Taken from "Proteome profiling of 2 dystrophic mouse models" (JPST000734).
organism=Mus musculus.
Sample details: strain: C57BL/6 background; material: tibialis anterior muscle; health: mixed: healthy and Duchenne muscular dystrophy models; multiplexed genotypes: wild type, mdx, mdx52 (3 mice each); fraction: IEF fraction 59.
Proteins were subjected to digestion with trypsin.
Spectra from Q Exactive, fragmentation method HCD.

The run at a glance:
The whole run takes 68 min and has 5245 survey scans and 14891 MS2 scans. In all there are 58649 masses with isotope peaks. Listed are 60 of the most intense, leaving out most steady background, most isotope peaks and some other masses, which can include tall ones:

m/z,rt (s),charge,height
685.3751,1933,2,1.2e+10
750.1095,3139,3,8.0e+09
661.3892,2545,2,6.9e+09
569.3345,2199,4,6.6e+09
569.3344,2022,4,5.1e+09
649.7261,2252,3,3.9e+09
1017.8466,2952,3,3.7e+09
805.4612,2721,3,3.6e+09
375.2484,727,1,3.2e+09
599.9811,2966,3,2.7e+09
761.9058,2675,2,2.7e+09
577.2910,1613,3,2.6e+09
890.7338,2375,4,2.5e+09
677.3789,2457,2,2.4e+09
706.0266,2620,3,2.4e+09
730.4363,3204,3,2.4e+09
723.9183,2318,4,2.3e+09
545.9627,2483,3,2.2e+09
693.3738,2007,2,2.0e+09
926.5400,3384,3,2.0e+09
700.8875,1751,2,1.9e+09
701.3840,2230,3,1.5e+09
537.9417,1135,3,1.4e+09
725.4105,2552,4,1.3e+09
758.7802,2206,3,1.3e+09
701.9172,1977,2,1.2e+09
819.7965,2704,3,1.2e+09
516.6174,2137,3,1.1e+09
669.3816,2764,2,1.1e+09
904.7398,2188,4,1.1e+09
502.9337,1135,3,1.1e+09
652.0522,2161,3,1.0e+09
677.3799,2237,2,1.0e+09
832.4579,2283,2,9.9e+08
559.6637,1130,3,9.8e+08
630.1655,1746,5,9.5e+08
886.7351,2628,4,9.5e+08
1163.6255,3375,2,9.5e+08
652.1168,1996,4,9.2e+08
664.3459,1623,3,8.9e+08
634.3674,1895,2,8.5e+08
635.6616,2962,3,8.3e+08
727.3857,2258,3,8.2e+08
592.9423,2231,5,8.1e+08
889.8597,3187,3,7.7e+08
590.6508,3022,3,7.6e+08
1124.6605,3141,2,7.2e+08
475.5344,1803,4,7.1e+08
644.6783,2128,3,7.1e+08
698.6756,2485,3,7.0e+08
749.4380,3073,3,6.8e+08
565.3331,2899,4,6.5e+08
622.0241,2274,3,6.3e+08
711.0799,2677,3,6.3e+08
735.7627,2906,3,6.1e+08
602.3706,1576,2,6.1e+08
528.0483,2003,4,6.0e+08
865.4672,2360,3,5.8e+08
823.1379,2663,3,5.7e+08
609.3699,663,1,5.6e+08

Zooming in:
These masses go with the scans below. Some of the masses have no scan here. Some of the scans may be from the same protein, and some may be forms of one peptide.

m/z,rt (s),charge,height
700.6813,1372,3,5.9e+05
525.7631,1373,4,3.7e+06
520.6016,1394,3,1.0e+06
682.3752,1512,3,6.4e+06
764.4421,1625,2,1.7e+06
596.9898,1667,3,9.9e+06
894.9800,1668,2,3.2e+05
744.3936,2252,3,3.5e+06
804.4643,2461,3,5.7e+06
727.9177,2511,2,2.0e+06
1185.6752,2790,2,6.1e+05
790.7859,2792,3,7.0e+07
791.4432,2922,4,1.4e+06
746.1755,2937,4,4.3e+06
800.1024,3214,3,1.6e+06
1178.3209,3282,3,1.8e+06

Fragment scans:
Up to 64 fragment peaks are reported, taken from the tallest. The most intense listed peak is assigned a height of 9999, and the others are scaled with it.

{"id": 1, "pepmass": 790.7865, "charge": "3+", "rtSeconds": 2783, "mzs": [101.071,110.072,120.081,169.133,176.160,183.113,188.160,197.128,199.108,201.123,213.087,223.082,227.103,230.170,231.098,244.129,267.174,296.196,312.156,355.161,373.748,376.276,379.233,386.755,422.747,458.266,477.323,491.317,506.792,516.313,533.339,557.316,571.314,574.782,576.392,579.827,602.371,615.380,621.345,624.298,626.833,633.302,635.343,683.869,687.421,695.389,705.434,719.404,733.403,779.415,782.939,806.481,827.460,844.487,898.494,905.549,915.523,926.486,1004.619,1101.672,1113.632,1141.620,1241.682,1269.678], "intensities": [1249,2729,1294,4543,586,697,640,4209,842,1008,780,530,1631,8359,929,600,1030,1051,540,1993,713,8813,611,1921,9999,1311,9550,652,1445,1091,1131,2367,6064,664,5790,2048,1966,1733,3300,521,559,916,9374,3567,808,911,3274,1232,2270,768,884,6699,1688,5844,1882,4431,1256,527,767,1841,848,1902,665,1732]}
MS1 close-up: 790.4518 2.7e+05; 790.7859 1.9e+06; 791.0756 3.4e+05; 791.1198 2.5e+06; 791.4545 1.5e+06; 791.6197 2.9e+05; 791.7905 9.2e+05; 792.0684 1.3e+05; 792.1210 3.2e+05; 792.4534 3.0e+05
Assigned peaks:
m/z 376.276: y(1)
m/z 477.323: y(2)
m/z 576.392: y(3)
m/z 705.434: y(4)
m/z 806.481: y(5)
m/z 905.549: y(6)
m/z 1004.619: y(7)
m/z 1101.672: y(8)
m/z 533.339: b(2)
m/z 267.174: b(2)(2+)
m/z 844.487: b(5)
m/z 422.747: b(5)(2+)
m/z 915.523: b(6)
m/z 458.266: b(6)(2+)
m/z 506.792: b(7)(2+)
m/z 1141.620: b(8)
m/z 571.314: b(8)(2+)
m/z 1269.678: b(9)
m/z 635.343: b(9)(2+)
m/z 683.869: b(10)(2+)
m/z 733.403: b(11)(2+)
m/z 782.939: b(12)(2+)
m/z 687.421: y(4)-H2O
m/z 719.404: y(11)-H2O(2+)
m/z 516.313: b(2)-NH3
m/z 827.460: b(5)-NH3
m/z 898.494: b(6)-NH3
m/z 626.833: b(9)-NH3(2+)
m/z 1113.632: a(8)
m/z 1241.682: a(9)
m/z 169.133: int VP-CO
m/z 183.113: int VT-H2O
m/z 197.128: int VP
m/z 199.108: int PE-CO
m/z 201.123: int VT
m/z 213.087: int PD
m/z 227.103: int PE
m/z 231.098: int TE
m/z 296.196: int PVV
m/z 312.156: int VPD
m/z 355.161: int PEQ
m/z 101.071: imm. Q
m/z 120.081: imm. F
m/z 230.170: tag ion
Call: (+229.16)-FRVPDAPEQPVVTEVTK(+229.16), 99%
From: Titin (Ttn, A2ASS6)

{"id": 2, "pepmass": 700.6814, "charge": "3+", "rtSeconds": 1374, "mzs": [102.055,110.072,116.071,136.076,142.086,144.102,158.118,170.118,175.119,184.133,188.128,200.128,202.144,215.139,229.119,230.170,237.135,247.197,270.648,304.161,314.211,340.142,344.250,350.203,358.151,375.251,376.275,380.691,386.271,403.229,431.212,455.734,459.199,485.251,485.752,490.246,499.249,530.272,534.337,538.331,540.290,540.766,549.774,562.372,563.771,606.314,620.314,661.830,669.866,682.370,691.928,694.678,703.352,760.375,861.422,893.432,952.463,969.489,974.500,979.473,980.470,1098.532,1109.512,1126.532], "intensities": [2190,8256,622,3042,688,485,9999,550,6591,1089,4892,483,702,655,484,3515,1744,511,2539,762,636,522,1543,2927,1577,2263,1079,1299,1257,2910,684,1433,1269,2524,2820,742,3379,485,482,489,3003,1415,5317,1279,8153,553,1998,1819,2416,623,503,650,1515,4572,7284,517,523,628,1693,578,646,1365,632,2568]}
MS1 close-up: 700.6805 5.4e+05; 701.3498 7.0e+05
Assigned peaks:
m/z 175.119: y(1)
m/z 304.161: y(2)
m/z 403.229: y(3)
m/z 540.290: y(4)
m/z 270.648: y(4)(2+)
m/z 703.352: y(5)
m/z 760.375: y(6)
m/z 380.691: y(6)(2+)
m/z 861.422: y(7)
m/z 431.212: y(7)(2+)
m/z 974.500: y(8)
m/z 386.271: b(1)
m/z 350.203: b(4)(2+)
m/z 455.734: b(7)(2+)
m/z 499.249: b(8)(2+)
m/z 1126.532: b(9)
m/z 563.771: b(9)(2+)
m/z 620.314: b(10)(2+)
m/z 682.370: b(4)-NH3
m/z 893.432: b(7)-NH3
m/z 979.473: b(8)-H2O
m/z 980.470: b(8)-NH3
m/z 490.246: b(8)-H2O(2+)
m/z 1109.512: b(9)-NH3
m/z 661.830: b(11)-H2O(2+)
m/z 1098.532: a(9)
m/z 694.678: precursor-H2O(3+)
m/z 215.139: int IT
m/z 229.119: int VE
m/z 237.135: int HV
m/z 358.151: int GYH
m/z 459.199: int TGYH
m/z 102.055: imm. E
m/z 110.072: imm. H
m/z 136.076: imm. Y
m/z 230.170: tag ion
Call: (+229.16)-RPTDD(-18.01)GGSEITGYHVER, 85%; or another sequence or form, 15%
From: Titin (Ttn, A2ASS6)

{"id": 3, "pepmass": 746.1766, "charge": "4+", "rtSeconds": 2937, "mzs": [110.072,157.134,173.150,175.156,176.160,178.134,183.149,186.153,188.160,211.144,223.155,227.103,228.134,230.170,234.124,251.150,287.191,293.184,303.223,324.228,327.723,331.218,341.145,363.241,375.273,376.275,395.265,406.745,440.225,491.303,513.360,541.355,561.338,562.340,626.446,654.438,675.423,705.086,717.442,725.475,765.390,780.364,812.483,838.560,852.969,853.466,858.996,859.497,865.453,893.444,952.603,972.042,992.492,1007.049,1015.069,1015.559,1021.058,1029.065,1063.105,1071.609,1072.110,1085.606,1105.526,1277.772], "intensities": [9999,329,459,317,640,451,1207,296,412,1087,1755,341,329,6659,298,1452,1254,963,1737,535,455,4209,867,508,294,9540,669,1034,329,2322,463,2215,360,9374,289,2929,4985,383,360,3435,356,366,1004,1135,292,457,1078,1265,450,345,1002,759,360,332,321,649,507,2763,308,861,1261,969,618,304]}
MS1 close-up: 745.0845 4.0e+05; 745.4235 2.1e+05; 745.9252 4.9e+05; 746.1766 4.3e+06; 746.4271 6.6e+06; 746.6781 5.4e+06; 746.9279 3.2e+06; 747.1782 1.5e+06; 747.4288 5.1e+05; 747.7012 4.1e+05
Assigned peaks:
m/z 376.275: y(1)
m/z 491.303: y(2)
m/z 562.340: y(3)
m/z 675.423: y(4)
m/z 812.483: y(5)
m/z 406.745: y(5)(2+)
m/z 852.969: y(13)(2+)
m/z 331.218: b(1)
m/z 541.355: b(3)
m/z 654.438: b(4)
m/z 725.475: b(5)
m/z 838.560: b(6)
m/z 952.603: b(7)
m/z 1277.772: b(10)
m/z 717.442: b(11)(2+)
m/z 858.996: b(14)(2+)
m/z 972.042: b(16)(2+)
m/z 1029.065: b(17)(2+)
m/z 1085.606: b(18)(2+)
m/z 303.223: a(1)
m/z 513.360: a(3)
m/z 626.446: a(4)
m/z 183.149: int PI-CO
m/z 211.144: int PI
m/z 223.155: int LH-CO
m/z 227.103: int EP
m/z 228.134: int IN
m/z 251.150: int LH
m/z 324.228: int PIL
m/z 341.145: int PEN
m/z 395.265: int PILA
m/z 440.225: int RPGE
m/z 110.072: imm. H
m/z 230.170: tag ion
m/z 853.466: y(13)(2+) iso1
m/z 859.497: b(14)(2+) iso1
Call: (+229.16)-TPILAINPIDRPGEPENLHIADK(+229.16), 99%
From: Titin (Ttn, A2ASS6)

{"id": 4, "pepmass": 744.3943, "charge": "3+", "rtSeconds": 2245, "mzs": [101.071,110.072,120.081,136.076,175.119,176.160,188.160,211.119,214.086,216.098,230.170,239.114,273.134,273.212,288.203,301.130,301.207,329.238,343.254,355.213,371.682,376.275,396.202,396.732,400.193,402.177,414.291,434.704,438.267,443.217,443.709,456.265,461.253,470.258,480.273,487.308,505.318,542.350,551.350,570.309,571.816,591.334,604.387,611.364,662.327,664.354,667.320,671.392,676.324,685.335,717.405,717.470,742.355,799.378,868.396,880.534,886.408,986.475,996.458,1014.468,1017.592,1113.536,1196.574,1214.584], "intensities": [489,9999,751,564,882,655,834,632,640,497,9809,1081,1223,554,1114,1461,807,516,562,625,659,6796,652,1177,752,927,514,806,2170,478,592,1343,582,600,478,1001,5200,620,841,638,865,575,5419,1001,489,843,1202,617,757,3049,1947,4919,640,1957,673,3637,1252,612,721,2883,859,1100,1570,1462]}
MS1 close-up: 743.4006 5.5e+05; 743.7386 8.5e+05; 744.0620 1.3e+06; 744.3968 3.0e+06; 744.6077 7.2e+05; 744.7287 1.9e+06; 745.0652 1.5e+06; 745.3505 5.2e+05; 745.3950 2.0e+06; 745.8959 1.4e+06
Assigned peaks:
m/z 376.275: y(1)
m/z 505.318: y(2)
m/z 604.387: y(3)
m/z 717.470: y(4)
m/z 880.534: y(5)
m/z 1017.592: y(6)
m/z 456.265: b(2)
m/z 570.309: b(3)
m/z 685.335: b(4)
m/z 742.355: b(5)
m/z 799.378: b(6)
m/z 886.408: b(7)
m/z 1014.468: b(8)
m/z 1113.536: b(9)
m/z 1214.584: b(10)
m/z 676.324: b(11)(2+)
m/z 487.308: y(2)-H2O
m/z 667.320: b(4)-H2O
m/z 868.396: b(7)-H2O
m/z 996.458: b(8)-H2O
m/z 1196.574: b(10)-H2O
m/z 986.475: a(8)
m/z 211.119: int TH-CO
m/z 216.098: int SQ
m/z 239.114: int TH
m/z 273.134: int HY-CO
m/z 301.130: int HY
m/z 402.177: int THY
m/z 101.071: imm. Q
m/z 110.072: imm. H
m/z 136.076: imm. Y
m/z 230.170: tag ion
Call: (+229.16)-PENDGGSQVTHYIVEK(+229.16), 99%
From: Titin (Ttn, A2ASS6)

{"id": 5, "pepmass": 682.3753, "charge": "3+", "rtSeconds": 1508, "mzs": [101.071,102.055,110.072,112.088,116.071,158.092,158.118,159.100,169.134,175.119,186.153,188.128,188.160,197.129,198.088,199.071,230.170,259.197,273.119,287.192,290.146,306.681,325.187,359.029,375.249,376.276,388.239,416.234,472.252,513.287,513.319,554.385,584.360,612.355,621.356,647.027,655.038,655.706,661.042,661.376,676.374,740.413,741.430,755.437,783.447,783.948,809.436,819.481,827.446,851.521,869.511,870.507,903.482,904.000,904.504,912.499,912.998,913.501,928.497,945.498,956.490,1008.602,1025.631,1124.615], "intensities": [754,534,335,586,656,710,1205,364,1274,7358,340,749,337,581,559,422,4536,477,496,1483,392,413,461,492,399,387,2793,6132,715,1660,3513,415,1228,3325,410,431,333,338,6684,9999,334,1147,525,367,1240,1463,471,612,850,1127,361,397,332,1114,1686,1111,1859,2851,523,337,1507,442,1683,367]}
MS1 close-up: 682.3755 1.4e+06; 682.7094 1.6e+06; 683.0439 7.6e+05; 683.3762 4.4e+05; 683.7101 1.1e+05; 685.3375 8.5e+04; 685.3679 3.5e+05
Assigned peaks:
m/z 175.119: y(1)
m/z 290.146: y(2)
m/z 287.192: b(1)
m/z 416.234: b(2)
m/z 513.287: b(3)
m/z 612.355: b(4)
m/z 740.413: b(5)
m/z 827.446: b(6)
m/z 956.490: b(7)
m/z 755.437: b(10)(2+)
m/z 158.092: y(1)-NH3
m/z 273.119: y(2)-NH3
m/z 472.252: y(4)-CH4SO
m/z 1025.631: y(7)-CH4SO
m/z 809.436: b(6)-H2O
m/z 259.197: a(1)
m/z 388.239: a(2)
m/z 584.360: a(4)
m/z 928.497: a(7)
m/z 661.042: precursor-CH4SO(3+)
m/z 676.374: precursor-H2O(3+)
m/z 325.187: int PVQ
m/z 554.385: int PVK(+229.16)
m/z 101.071: imm. Q
m/z 102.055: imm. E
m/z 112.088: imm. R-NH3
m/z 230.170: tag ion
m/z 661.376: precursor-CH4SO(3+) iso1
Call: (+229.16)-GEPVQSEPVK(+229.16)M(+15.99)VDR, 99%
From: Titin (Ttn, A2ASS6)

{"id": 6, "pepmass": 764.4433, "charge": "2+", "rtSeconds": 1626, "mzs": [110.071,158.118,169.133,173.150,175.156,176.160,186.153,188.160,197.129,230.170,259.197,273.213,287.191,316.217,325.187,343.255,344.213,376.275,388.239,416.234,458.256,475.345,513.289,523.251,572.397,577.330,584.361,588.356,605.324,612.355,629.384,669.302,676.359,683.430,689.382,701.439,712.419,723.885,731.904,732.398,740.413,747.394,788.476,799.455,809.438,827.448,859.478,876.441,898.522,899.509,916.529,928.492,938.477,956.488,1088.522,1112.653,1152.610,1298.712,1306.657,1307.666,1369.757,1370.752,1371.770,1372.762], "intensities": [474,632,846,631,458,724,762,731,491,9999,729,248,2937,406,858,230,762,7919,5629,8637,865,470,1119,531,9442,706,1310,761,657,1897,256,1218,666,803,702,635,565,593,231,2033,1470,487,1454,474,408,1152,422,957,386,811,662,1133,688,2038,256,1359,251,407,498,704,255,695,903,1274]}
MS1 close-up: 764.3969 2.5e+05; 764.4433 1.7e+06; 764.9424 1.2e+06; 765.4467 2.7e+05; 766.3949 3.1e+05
Relative to scan 5, this peptide measures about 517.23 Da lighter. Recurring here: that scan's b(1), b(2), b(3), b(4), b(5), b(6) and b(7).
Assigned peaks:
m/z 376.275: y(1)
m/z 475.345: y(2)
m/z 572.397: y(3)
m/z 701.439: y(4)
m/z 788.476: y(5)
m/z 916.529: y(6)
m/z 1112.653: y(8)
m/z 287.191: b(1)
m/z 416.234: b(2)
m/z 513.289: b(3)
m/z 612.355: b(4)
m/z 740.413: b(5)
m/z 827.448: b(6)
m/z 956.488: b(7)
m/z 1152.610: b(9)
m/z 683.430: y(4)-H2O
m/z 898.522: y(6)-H2O
m/z 899.509: y(6)-NH3
m/z 809.438: b(6)-H2O
m/z 938.477: b(7)-H2O
m/z 259.197: a(1)
m/z 388.239: a(2)
m/z 584.361: a(4)
m/z 712.419: a(5)
m/z 799.455: a(6)
m/z 928.492: a(7)
m/z 169.133: int PV-CO
m/z 197.129: int PV
m/z 325.187: int PVQ
m/z 230.170: tag ion
Call: (+229.16)-GEPVQSEPVK(+229.16), 99%
From: Titin (Ttn, A2ASS6)

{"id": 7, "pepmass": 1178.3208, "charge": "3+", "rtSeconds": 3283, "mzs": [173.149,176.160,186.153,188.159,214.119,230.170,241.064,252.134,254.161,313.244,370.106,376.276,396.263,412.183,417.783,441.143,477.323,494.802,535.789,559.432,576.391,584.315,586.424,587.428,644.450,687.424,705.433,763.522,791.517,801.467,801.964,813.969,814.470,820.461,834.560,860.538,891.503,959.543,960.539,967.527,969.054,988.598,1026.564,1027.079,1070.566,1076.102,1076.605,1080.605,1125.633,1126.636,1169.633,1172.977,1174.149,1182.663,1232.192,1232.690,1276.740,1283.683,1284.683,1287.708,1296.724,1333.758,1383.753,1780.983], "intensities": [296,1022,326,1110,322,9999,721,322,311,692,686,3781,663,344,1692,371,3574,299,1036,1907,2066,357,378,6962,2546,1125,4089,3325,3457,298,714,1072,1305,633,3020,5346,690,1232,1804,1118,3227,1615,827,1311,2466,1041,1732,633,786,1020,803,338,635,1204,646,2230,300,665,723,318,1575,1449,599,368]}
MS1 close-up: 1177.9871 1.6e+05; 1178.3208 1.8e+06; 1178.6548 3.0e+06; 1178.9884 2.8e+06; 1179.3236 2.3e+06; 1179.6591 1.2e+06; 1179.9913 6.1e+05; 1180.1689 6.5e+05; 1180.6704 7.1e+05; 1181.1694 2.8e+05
Assigned peaks:
m/z 376.276: y(1)
m/z 477.323: y(2)
m/z 576.391: y(3)
m/z 705.433: y(4)
m/z 820.461: y(5)
m/z 967.527: y(6)
m/z 1080.605: y(7)
m/z 1276.740: y(9)
m/z 1333.758: y(10)
m/z 813.969: y(13)(2+)
m/z 969.054: y(16)(2+)
m/z 1026.564: y(17)(2+)
m/z 1076.102: y(18)(2+)
m/z 1125.633: y(19)(2+)
m/z 1182.663: y(20)(2+)
m/z 1232.192: y(21)(2+)
m/z 587.428: b(1)
m/z 644.450: b(2)
m/z 791.517: b(3)
m/z 396.263: b(3)(2+)
m/z 1070.566: b(5)
m/z 535.789: b(5)(2+)
m/z 1169.633: b(6)
m/z 1283.683: b(7)
m/z 687.424: y(4)-H2O
m/z 960.539: y(16)-NH3(2+)
m/z 1174.149: y(20)-NH3(2+)
m/z 1287.708: y(22)-NH3(2+)
m/z 559.432: a(1)
m/z 763.522: a(3)
m/z 214.119: int VN
m/z 252.134: int PGP
m/z 254.161: int RP
m/z 230.170: tag ion
m/z 814.470: y(13)(2+) iso1
m/z 1076.605: y(18)(2+) iso1
m/z 1284.683: b(7) iso1
Call: (+229.16)-K(+229.16)GFC(+47.98)QVNVVDRPGPPVGPVIFDEVTK(+229.16), 90%
From: Titin (Ttn, A2ASS6)

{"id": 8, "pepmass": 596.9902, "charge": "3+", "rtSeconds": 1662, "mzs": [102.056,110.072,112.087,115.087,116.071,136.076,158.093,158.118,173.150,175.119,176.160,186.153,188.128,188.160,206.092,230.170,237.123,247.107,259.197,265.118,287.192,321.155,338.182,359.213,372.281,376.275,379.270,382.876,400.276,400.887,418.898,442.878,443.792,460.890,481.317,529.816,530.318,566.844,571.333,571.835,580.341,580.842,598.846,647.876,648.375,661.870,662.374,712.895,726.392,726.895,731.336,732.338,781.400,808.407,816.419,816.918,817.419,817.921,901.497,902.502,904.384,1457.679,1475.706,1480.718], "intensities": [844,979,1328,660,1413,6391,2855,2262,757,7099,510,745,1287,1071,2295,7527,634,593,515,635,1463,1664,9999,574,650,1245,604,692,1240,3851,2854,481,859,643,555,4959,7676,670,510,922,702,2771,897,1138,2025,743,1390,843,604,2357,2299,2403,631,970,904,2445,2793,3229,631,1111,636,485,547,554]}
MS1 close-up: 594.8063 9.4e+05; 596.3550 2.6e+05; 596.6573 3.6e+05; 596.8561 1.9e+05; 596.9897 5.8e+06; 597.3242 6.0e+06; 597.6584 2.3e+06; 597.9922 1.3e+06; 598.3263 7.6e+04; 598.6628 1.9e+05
Assigned peaks:
m/z 175.119: y(1)
m/z 338.182: y(2)
m/z 731.336: y(5)
m/z 287.192: b(1)
m/z 400.276: b(2)
m/z 379.270: b(3)(2+)
m/z 443.792: b(4)(2+)
m/z 529.816: b(6)(2+)
m/z 580.341: b(7)(2+)
m/z 661.870: b(8)(2+)
m/z 726.392: b(9)(2+)
m/z 158.093: y(1)-NH3
m/z 321.155: y(2)-NH3
m/z 571.333: b(7)-H2O(2+)
m/z 259.197: a(1)
m/z 372.281: a(2)
m/z 102.056: imm. E
m/z 112.087: imm. R-NH3
m/z 136.076: imm. Y
m/z 230.170: tag ion
Call: (+229.16)-GLK(+229.16)EGDTYEYR, 99%
From: Titin (Ttn, A2ASS6)

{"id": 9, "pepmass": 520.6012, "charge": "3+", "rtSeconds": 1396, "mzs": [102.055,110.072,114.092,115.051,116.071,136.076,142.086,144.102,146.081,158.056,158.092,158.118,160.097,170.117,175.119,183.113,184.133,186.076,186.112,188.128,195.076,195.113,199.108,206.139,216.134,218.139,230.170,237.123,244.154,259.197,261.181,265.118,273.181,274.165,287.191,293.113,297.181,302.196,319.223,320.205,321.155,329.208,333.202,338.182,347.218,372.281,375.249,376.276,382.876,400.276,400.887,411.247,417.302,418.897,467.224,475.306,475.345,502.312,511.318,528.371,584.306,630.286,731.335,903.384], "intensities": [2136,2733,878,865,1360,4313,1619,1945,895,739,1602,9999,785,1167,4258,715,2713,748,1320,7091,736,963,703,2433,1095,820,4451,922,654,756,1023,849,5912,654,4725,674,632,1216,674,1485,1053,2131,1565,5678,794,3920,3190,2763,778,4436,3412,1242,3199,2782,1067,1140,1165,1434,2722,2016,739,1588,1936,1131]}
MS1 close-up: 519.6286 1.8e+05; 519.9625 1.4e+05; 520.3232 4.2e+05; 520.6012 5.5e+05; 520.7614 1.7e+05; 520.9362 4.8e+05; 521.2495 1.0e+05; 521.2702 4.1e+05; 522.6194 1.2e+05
Against scan 8, this peptide measures about 229.17 Da lighter. Recurring here: that scan's y(1), y(2) and y(5). Moved by the same mass, divided by the ion's charge: that scan's b(4)(2+) to 329.208.
Assigned peaks:
m/z 175.119: y(1)
m/z 338.182: y(2)
m/z 467.224: y(3)
m/z 630.286: y(4)
m/z 731.335: y(5)
m/z 903.384: y(7)
m/z 528.371: b(3)
m/z 329.208: b(4)(2+)
m/z 158.092: y(1)-NH3
m/z 321.155: y(2)-NH3
m/z 320.205: b(4)-H2O(2+)
m/z 102.055: imm. E
m/z 136.076: imm. Y
m/z 230.170: tag ion
Call: GLK(+229.16)EGDTYEYR, 99%
From: Titin (Ttn, A2ASS6)

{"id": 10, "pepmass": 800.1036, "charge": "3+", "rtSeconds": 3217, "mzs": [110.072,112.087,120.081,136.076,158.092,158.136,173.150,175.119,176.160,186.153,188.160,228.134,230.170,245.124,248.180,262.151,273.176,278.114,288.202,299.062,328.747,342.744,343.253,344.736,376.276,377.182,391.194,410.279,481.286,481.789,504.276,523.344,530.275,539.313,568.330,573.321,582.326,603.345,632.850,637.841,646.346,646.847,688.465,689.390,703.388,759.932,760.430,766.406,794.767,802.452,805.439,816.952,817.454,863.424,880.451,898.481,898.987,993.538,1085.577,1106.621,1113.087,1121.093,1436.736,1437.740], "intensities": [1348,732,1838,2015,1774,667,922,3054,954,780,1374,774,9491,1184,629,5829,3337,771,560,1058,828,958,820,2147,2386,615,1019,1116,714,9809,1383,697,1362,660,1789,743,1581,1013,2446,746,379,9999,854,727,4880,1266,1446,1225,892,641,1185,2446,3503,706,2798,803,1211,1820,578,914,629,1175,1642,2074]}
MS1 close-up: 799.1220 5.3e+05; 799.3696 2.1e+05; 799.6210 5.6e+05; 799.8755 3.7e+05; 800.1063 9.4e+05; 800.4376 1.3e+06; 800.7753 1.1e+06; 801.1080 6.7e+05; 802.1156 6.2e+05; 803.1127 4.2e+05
Assigned peaks:
m/z 175.119: y(1)
m/z 262.151: y(2)
m/z 391.194: y(3)
m/z 504.276: y(4)
m/z 603.345: y(5)
m/z 766.406: y(6)
m/z 880.451: y(7)
m/z 993.538: y(8)
m/z 1106.621: y(9)
m/z 1436.736: y(13)
m/z 342.744: b(2)(2+)
m/z 481.789: b(4)(2+)
m/z 582.326: b(7)(2+)
m/z 646.847: b(8)(2+)
m/z 703.388: b(9)(2+)
m/z 759.932: b(10)(2+)
m/z 816.952: b(11)(2+)
m/z 898.481: b(12)(2+)
m/z 158.092: y(1)-NH3
m/z 245.124: y(2)-NH3
m/z 863.424: y(7)-NH3
m/z 573.321: b(7)-H2O(2+)
m/z 637.841: b(8)-H2O(2+)
m/z 228.134: int IN
m/z 278.114: int NY
m/z 377.182: int NYV
m/z 112.087: imm. R-NH3
m/z 136.076: imm. Y
m/z 230.170: tag ion
m/z 760.430: b(10)(2+) iso1
m/z 817.454: b(11)(2+) iso1
m/z 898.987: b(12)(2+) iso1
m/z 1437.740: y(13) iso1
Call: (+229.16)-PK(+229.16)YDGGSEIINYVLESR, 99%
From: Titin (Ttn, A2ASS6)

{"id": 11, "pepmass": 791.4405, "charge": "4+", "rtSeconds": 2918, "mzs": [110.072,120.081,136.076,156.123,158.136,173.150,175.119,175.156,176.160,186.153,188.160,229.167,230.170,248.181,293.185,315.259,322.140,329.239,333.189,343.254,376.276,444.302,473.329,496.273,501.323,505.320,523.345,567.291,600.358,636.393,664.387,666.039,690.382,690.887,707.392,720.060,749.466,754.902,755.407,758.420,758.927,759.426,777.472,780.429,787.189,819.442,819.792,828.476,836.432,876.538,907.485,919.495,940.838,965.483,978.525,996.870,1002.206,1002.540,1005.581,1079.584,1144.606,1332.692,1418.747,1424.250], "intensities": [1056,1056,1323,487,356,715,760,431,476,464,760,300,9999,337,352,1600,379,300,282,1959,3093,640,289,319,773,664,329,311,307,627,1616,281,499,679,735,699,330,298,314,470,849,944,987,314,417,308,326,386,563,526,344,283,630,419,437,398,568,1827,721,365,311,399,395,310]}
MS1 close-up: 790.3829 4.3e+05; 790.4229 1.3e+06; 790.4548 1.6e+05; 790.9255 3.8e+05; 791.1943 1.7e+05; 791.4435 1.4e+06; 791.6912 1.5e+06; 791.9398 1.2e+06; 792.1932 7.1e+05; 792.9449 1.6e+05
Assigned peaks:
m/z 376.276: y(1)
m/z 505.320: y(2)
m/z 707.392: y(3)
m/z 836.432: y(4)
m/z 965.483: y(5)
m/z 690.382: y(7)(2+)
m/z 754.902: y(8)(2+)
m/z 1079.584: y(11)(2+)
m/z 720.060: y(11)(3+)
m/z 940.838: y(17)(3+)
m/z 343.254: b(1)
m/z 444.302: b(2)
m/z 501.323: b(3)
m/z 664.387: b(4)
m/z 777.472: b(5)
m/z 876.538: b(6)
m/z 1005.581: b(7)
m/z 315.259: a(1)
m/z 473.329: a(3)
m/z 636.393: a(4)
m/z 787.189: precursor-NH3(4+)
m/z 322.140: int TGY
m/z 136.076: imm. Y
m/z 230.170: tag ion
m/z 690.887: y(7)(2+) iso1
m/z 755.407: y(8)(2+) iso1
Call: (+229.16)-ITGYIVEYK(+229.16)EEGK(+229.16)EEW(+15.99)EK(+229.16), 90%
From: Titin (Ttn, A2ASS6)

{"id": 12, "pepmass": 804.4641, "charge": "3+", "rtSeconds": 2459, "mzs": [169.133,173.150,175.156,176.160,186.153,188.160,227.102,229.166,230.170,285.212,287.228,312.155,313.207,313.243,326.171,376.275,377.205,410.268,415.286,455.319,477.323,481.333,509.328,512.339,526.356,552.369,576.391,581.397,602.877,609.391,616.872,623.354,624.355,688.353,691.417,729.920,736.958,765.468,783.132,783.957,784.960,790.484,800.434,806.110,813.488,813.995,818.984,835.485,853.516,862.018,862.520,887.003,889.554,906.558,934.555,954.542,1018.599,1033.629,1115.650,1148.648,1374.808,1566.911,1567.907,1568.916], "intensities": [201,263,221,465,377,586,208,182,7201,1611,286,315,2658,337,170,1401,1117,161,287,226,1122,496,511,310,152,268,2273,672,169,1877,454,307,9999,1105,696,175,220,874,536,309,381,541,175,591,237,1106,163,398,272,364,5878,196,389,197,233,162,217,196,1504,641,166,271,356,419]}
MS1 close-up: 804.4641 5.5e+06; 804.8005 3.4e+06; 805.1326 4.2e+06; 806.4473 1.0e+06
Assigned peaks:
m/z 376.275: y(1)
m/z 477.323: y(2)
m/z 576.391: y(3)
m/z 691.417: y(4)
m/z 790.484: y(5)
m/z 889.554: y(6)
m/z 1018.599: y(7)
m/z 1115.650: y(8)
m/z 736.958: y(9)(2+)
m/z 765.468: y(10)(2+)
m/z 813.995: y(11)(2+)
m/z 862.520: y(12)(2+)
m/z 377.205: b(1)
m/z 688.353: b(4)
m/z 853.516: y(12)-H2O(2+)
m/z 509.328: b(3)-CH4SO
m/z 624.355: b(4)-CH4SO
m/z 783.132: precursor-CH4SO(3+)
m/z 312.155: int PVD
m/z 326.171: int PEV
m/z 512.339: int PGK(+229.16)
m/z 609.391: int PPGK(+229.16)
m/z 835.485: int PPGK(+229.16)PE
m/z 230.170: tag ion
Call: (+229.16)-M(+15.99)PVDPPGK(+229.16)PEVVDVTK(+229.16), 99%
From: Titin (Ttn, A2ASS6)

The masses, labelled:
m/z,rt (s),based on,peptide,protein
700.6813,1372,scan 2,(+229.16)-RPTDD(-18.01)GGSEITGYHVER,Ttn
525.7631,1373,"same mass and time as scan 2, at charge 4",(+229.16)-RPTDD(-18.01)GGSEITGYHVER,Ttn
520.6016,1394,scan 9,GLK(+229.16)EGDTYEYR,Ttn
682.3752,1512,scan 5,(+229.16)-GEPVQSEPVK(+229.16)M(+15.99)VDR,Ttn
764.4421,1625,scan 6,(+229.16)-GEPVQSEPVK(+229.16),Ttn
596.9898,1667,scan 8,(+229.16)-GLK(+229.16)EGDTYEYR,Ttn
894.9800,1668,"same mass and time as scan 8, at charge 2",(+229.16)-GLK(+229.16)EGDTYEYR,Ttn
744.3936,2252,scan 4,(+229.16)-PENDGGSQVTHYIVEK(+229.16),Ttn
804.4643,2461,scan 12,(+229.16)-M(+15.99)PVDPPGK(+229.16)PEVVDVTK(+229.16),Ttn
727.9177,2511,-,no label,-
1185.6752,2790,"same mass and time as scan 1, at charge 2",(+229.16)-FRVPDAPEQPVVTEVTK(+229.16),Ttn
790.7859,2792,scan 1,(+229.16)-FRVPDAPEQPVVTEVTK(+229.16),Ttn
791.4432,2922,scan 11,(+229.16)-ITGYIVEYK(+229.16)EEGK(+229.16)EEW(+15.99)EK(+229.16),Ttn
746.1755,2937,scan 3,(+229.16)-TPILAINPIDRPGEPENLHIADK(+229.16),Ttn
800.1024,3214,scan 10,(+229.16)-PK(+229.16)YDGGSEIINYVLESR,Ttn
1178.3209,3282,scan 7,(+229.16)-K(+229.16)GFC(+47.98)QVNVVDRPGPPVGPVIFDEVTK(+229.16),Ttn

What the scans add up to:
- Scans 1, 2, 3, 4, 5, 6, 7, 8, 9, 10, 11 and 12: 11 peptides of Titin (Ttn, A2ASS6). These scans cover residues 18241-18258, 18529-18545, 18569-18579, 18690-18715, 18798-18814, 19879-19901, 20511-20526, 20977-20992, 22344-22357 and 22383-22399 of its 35213 residues.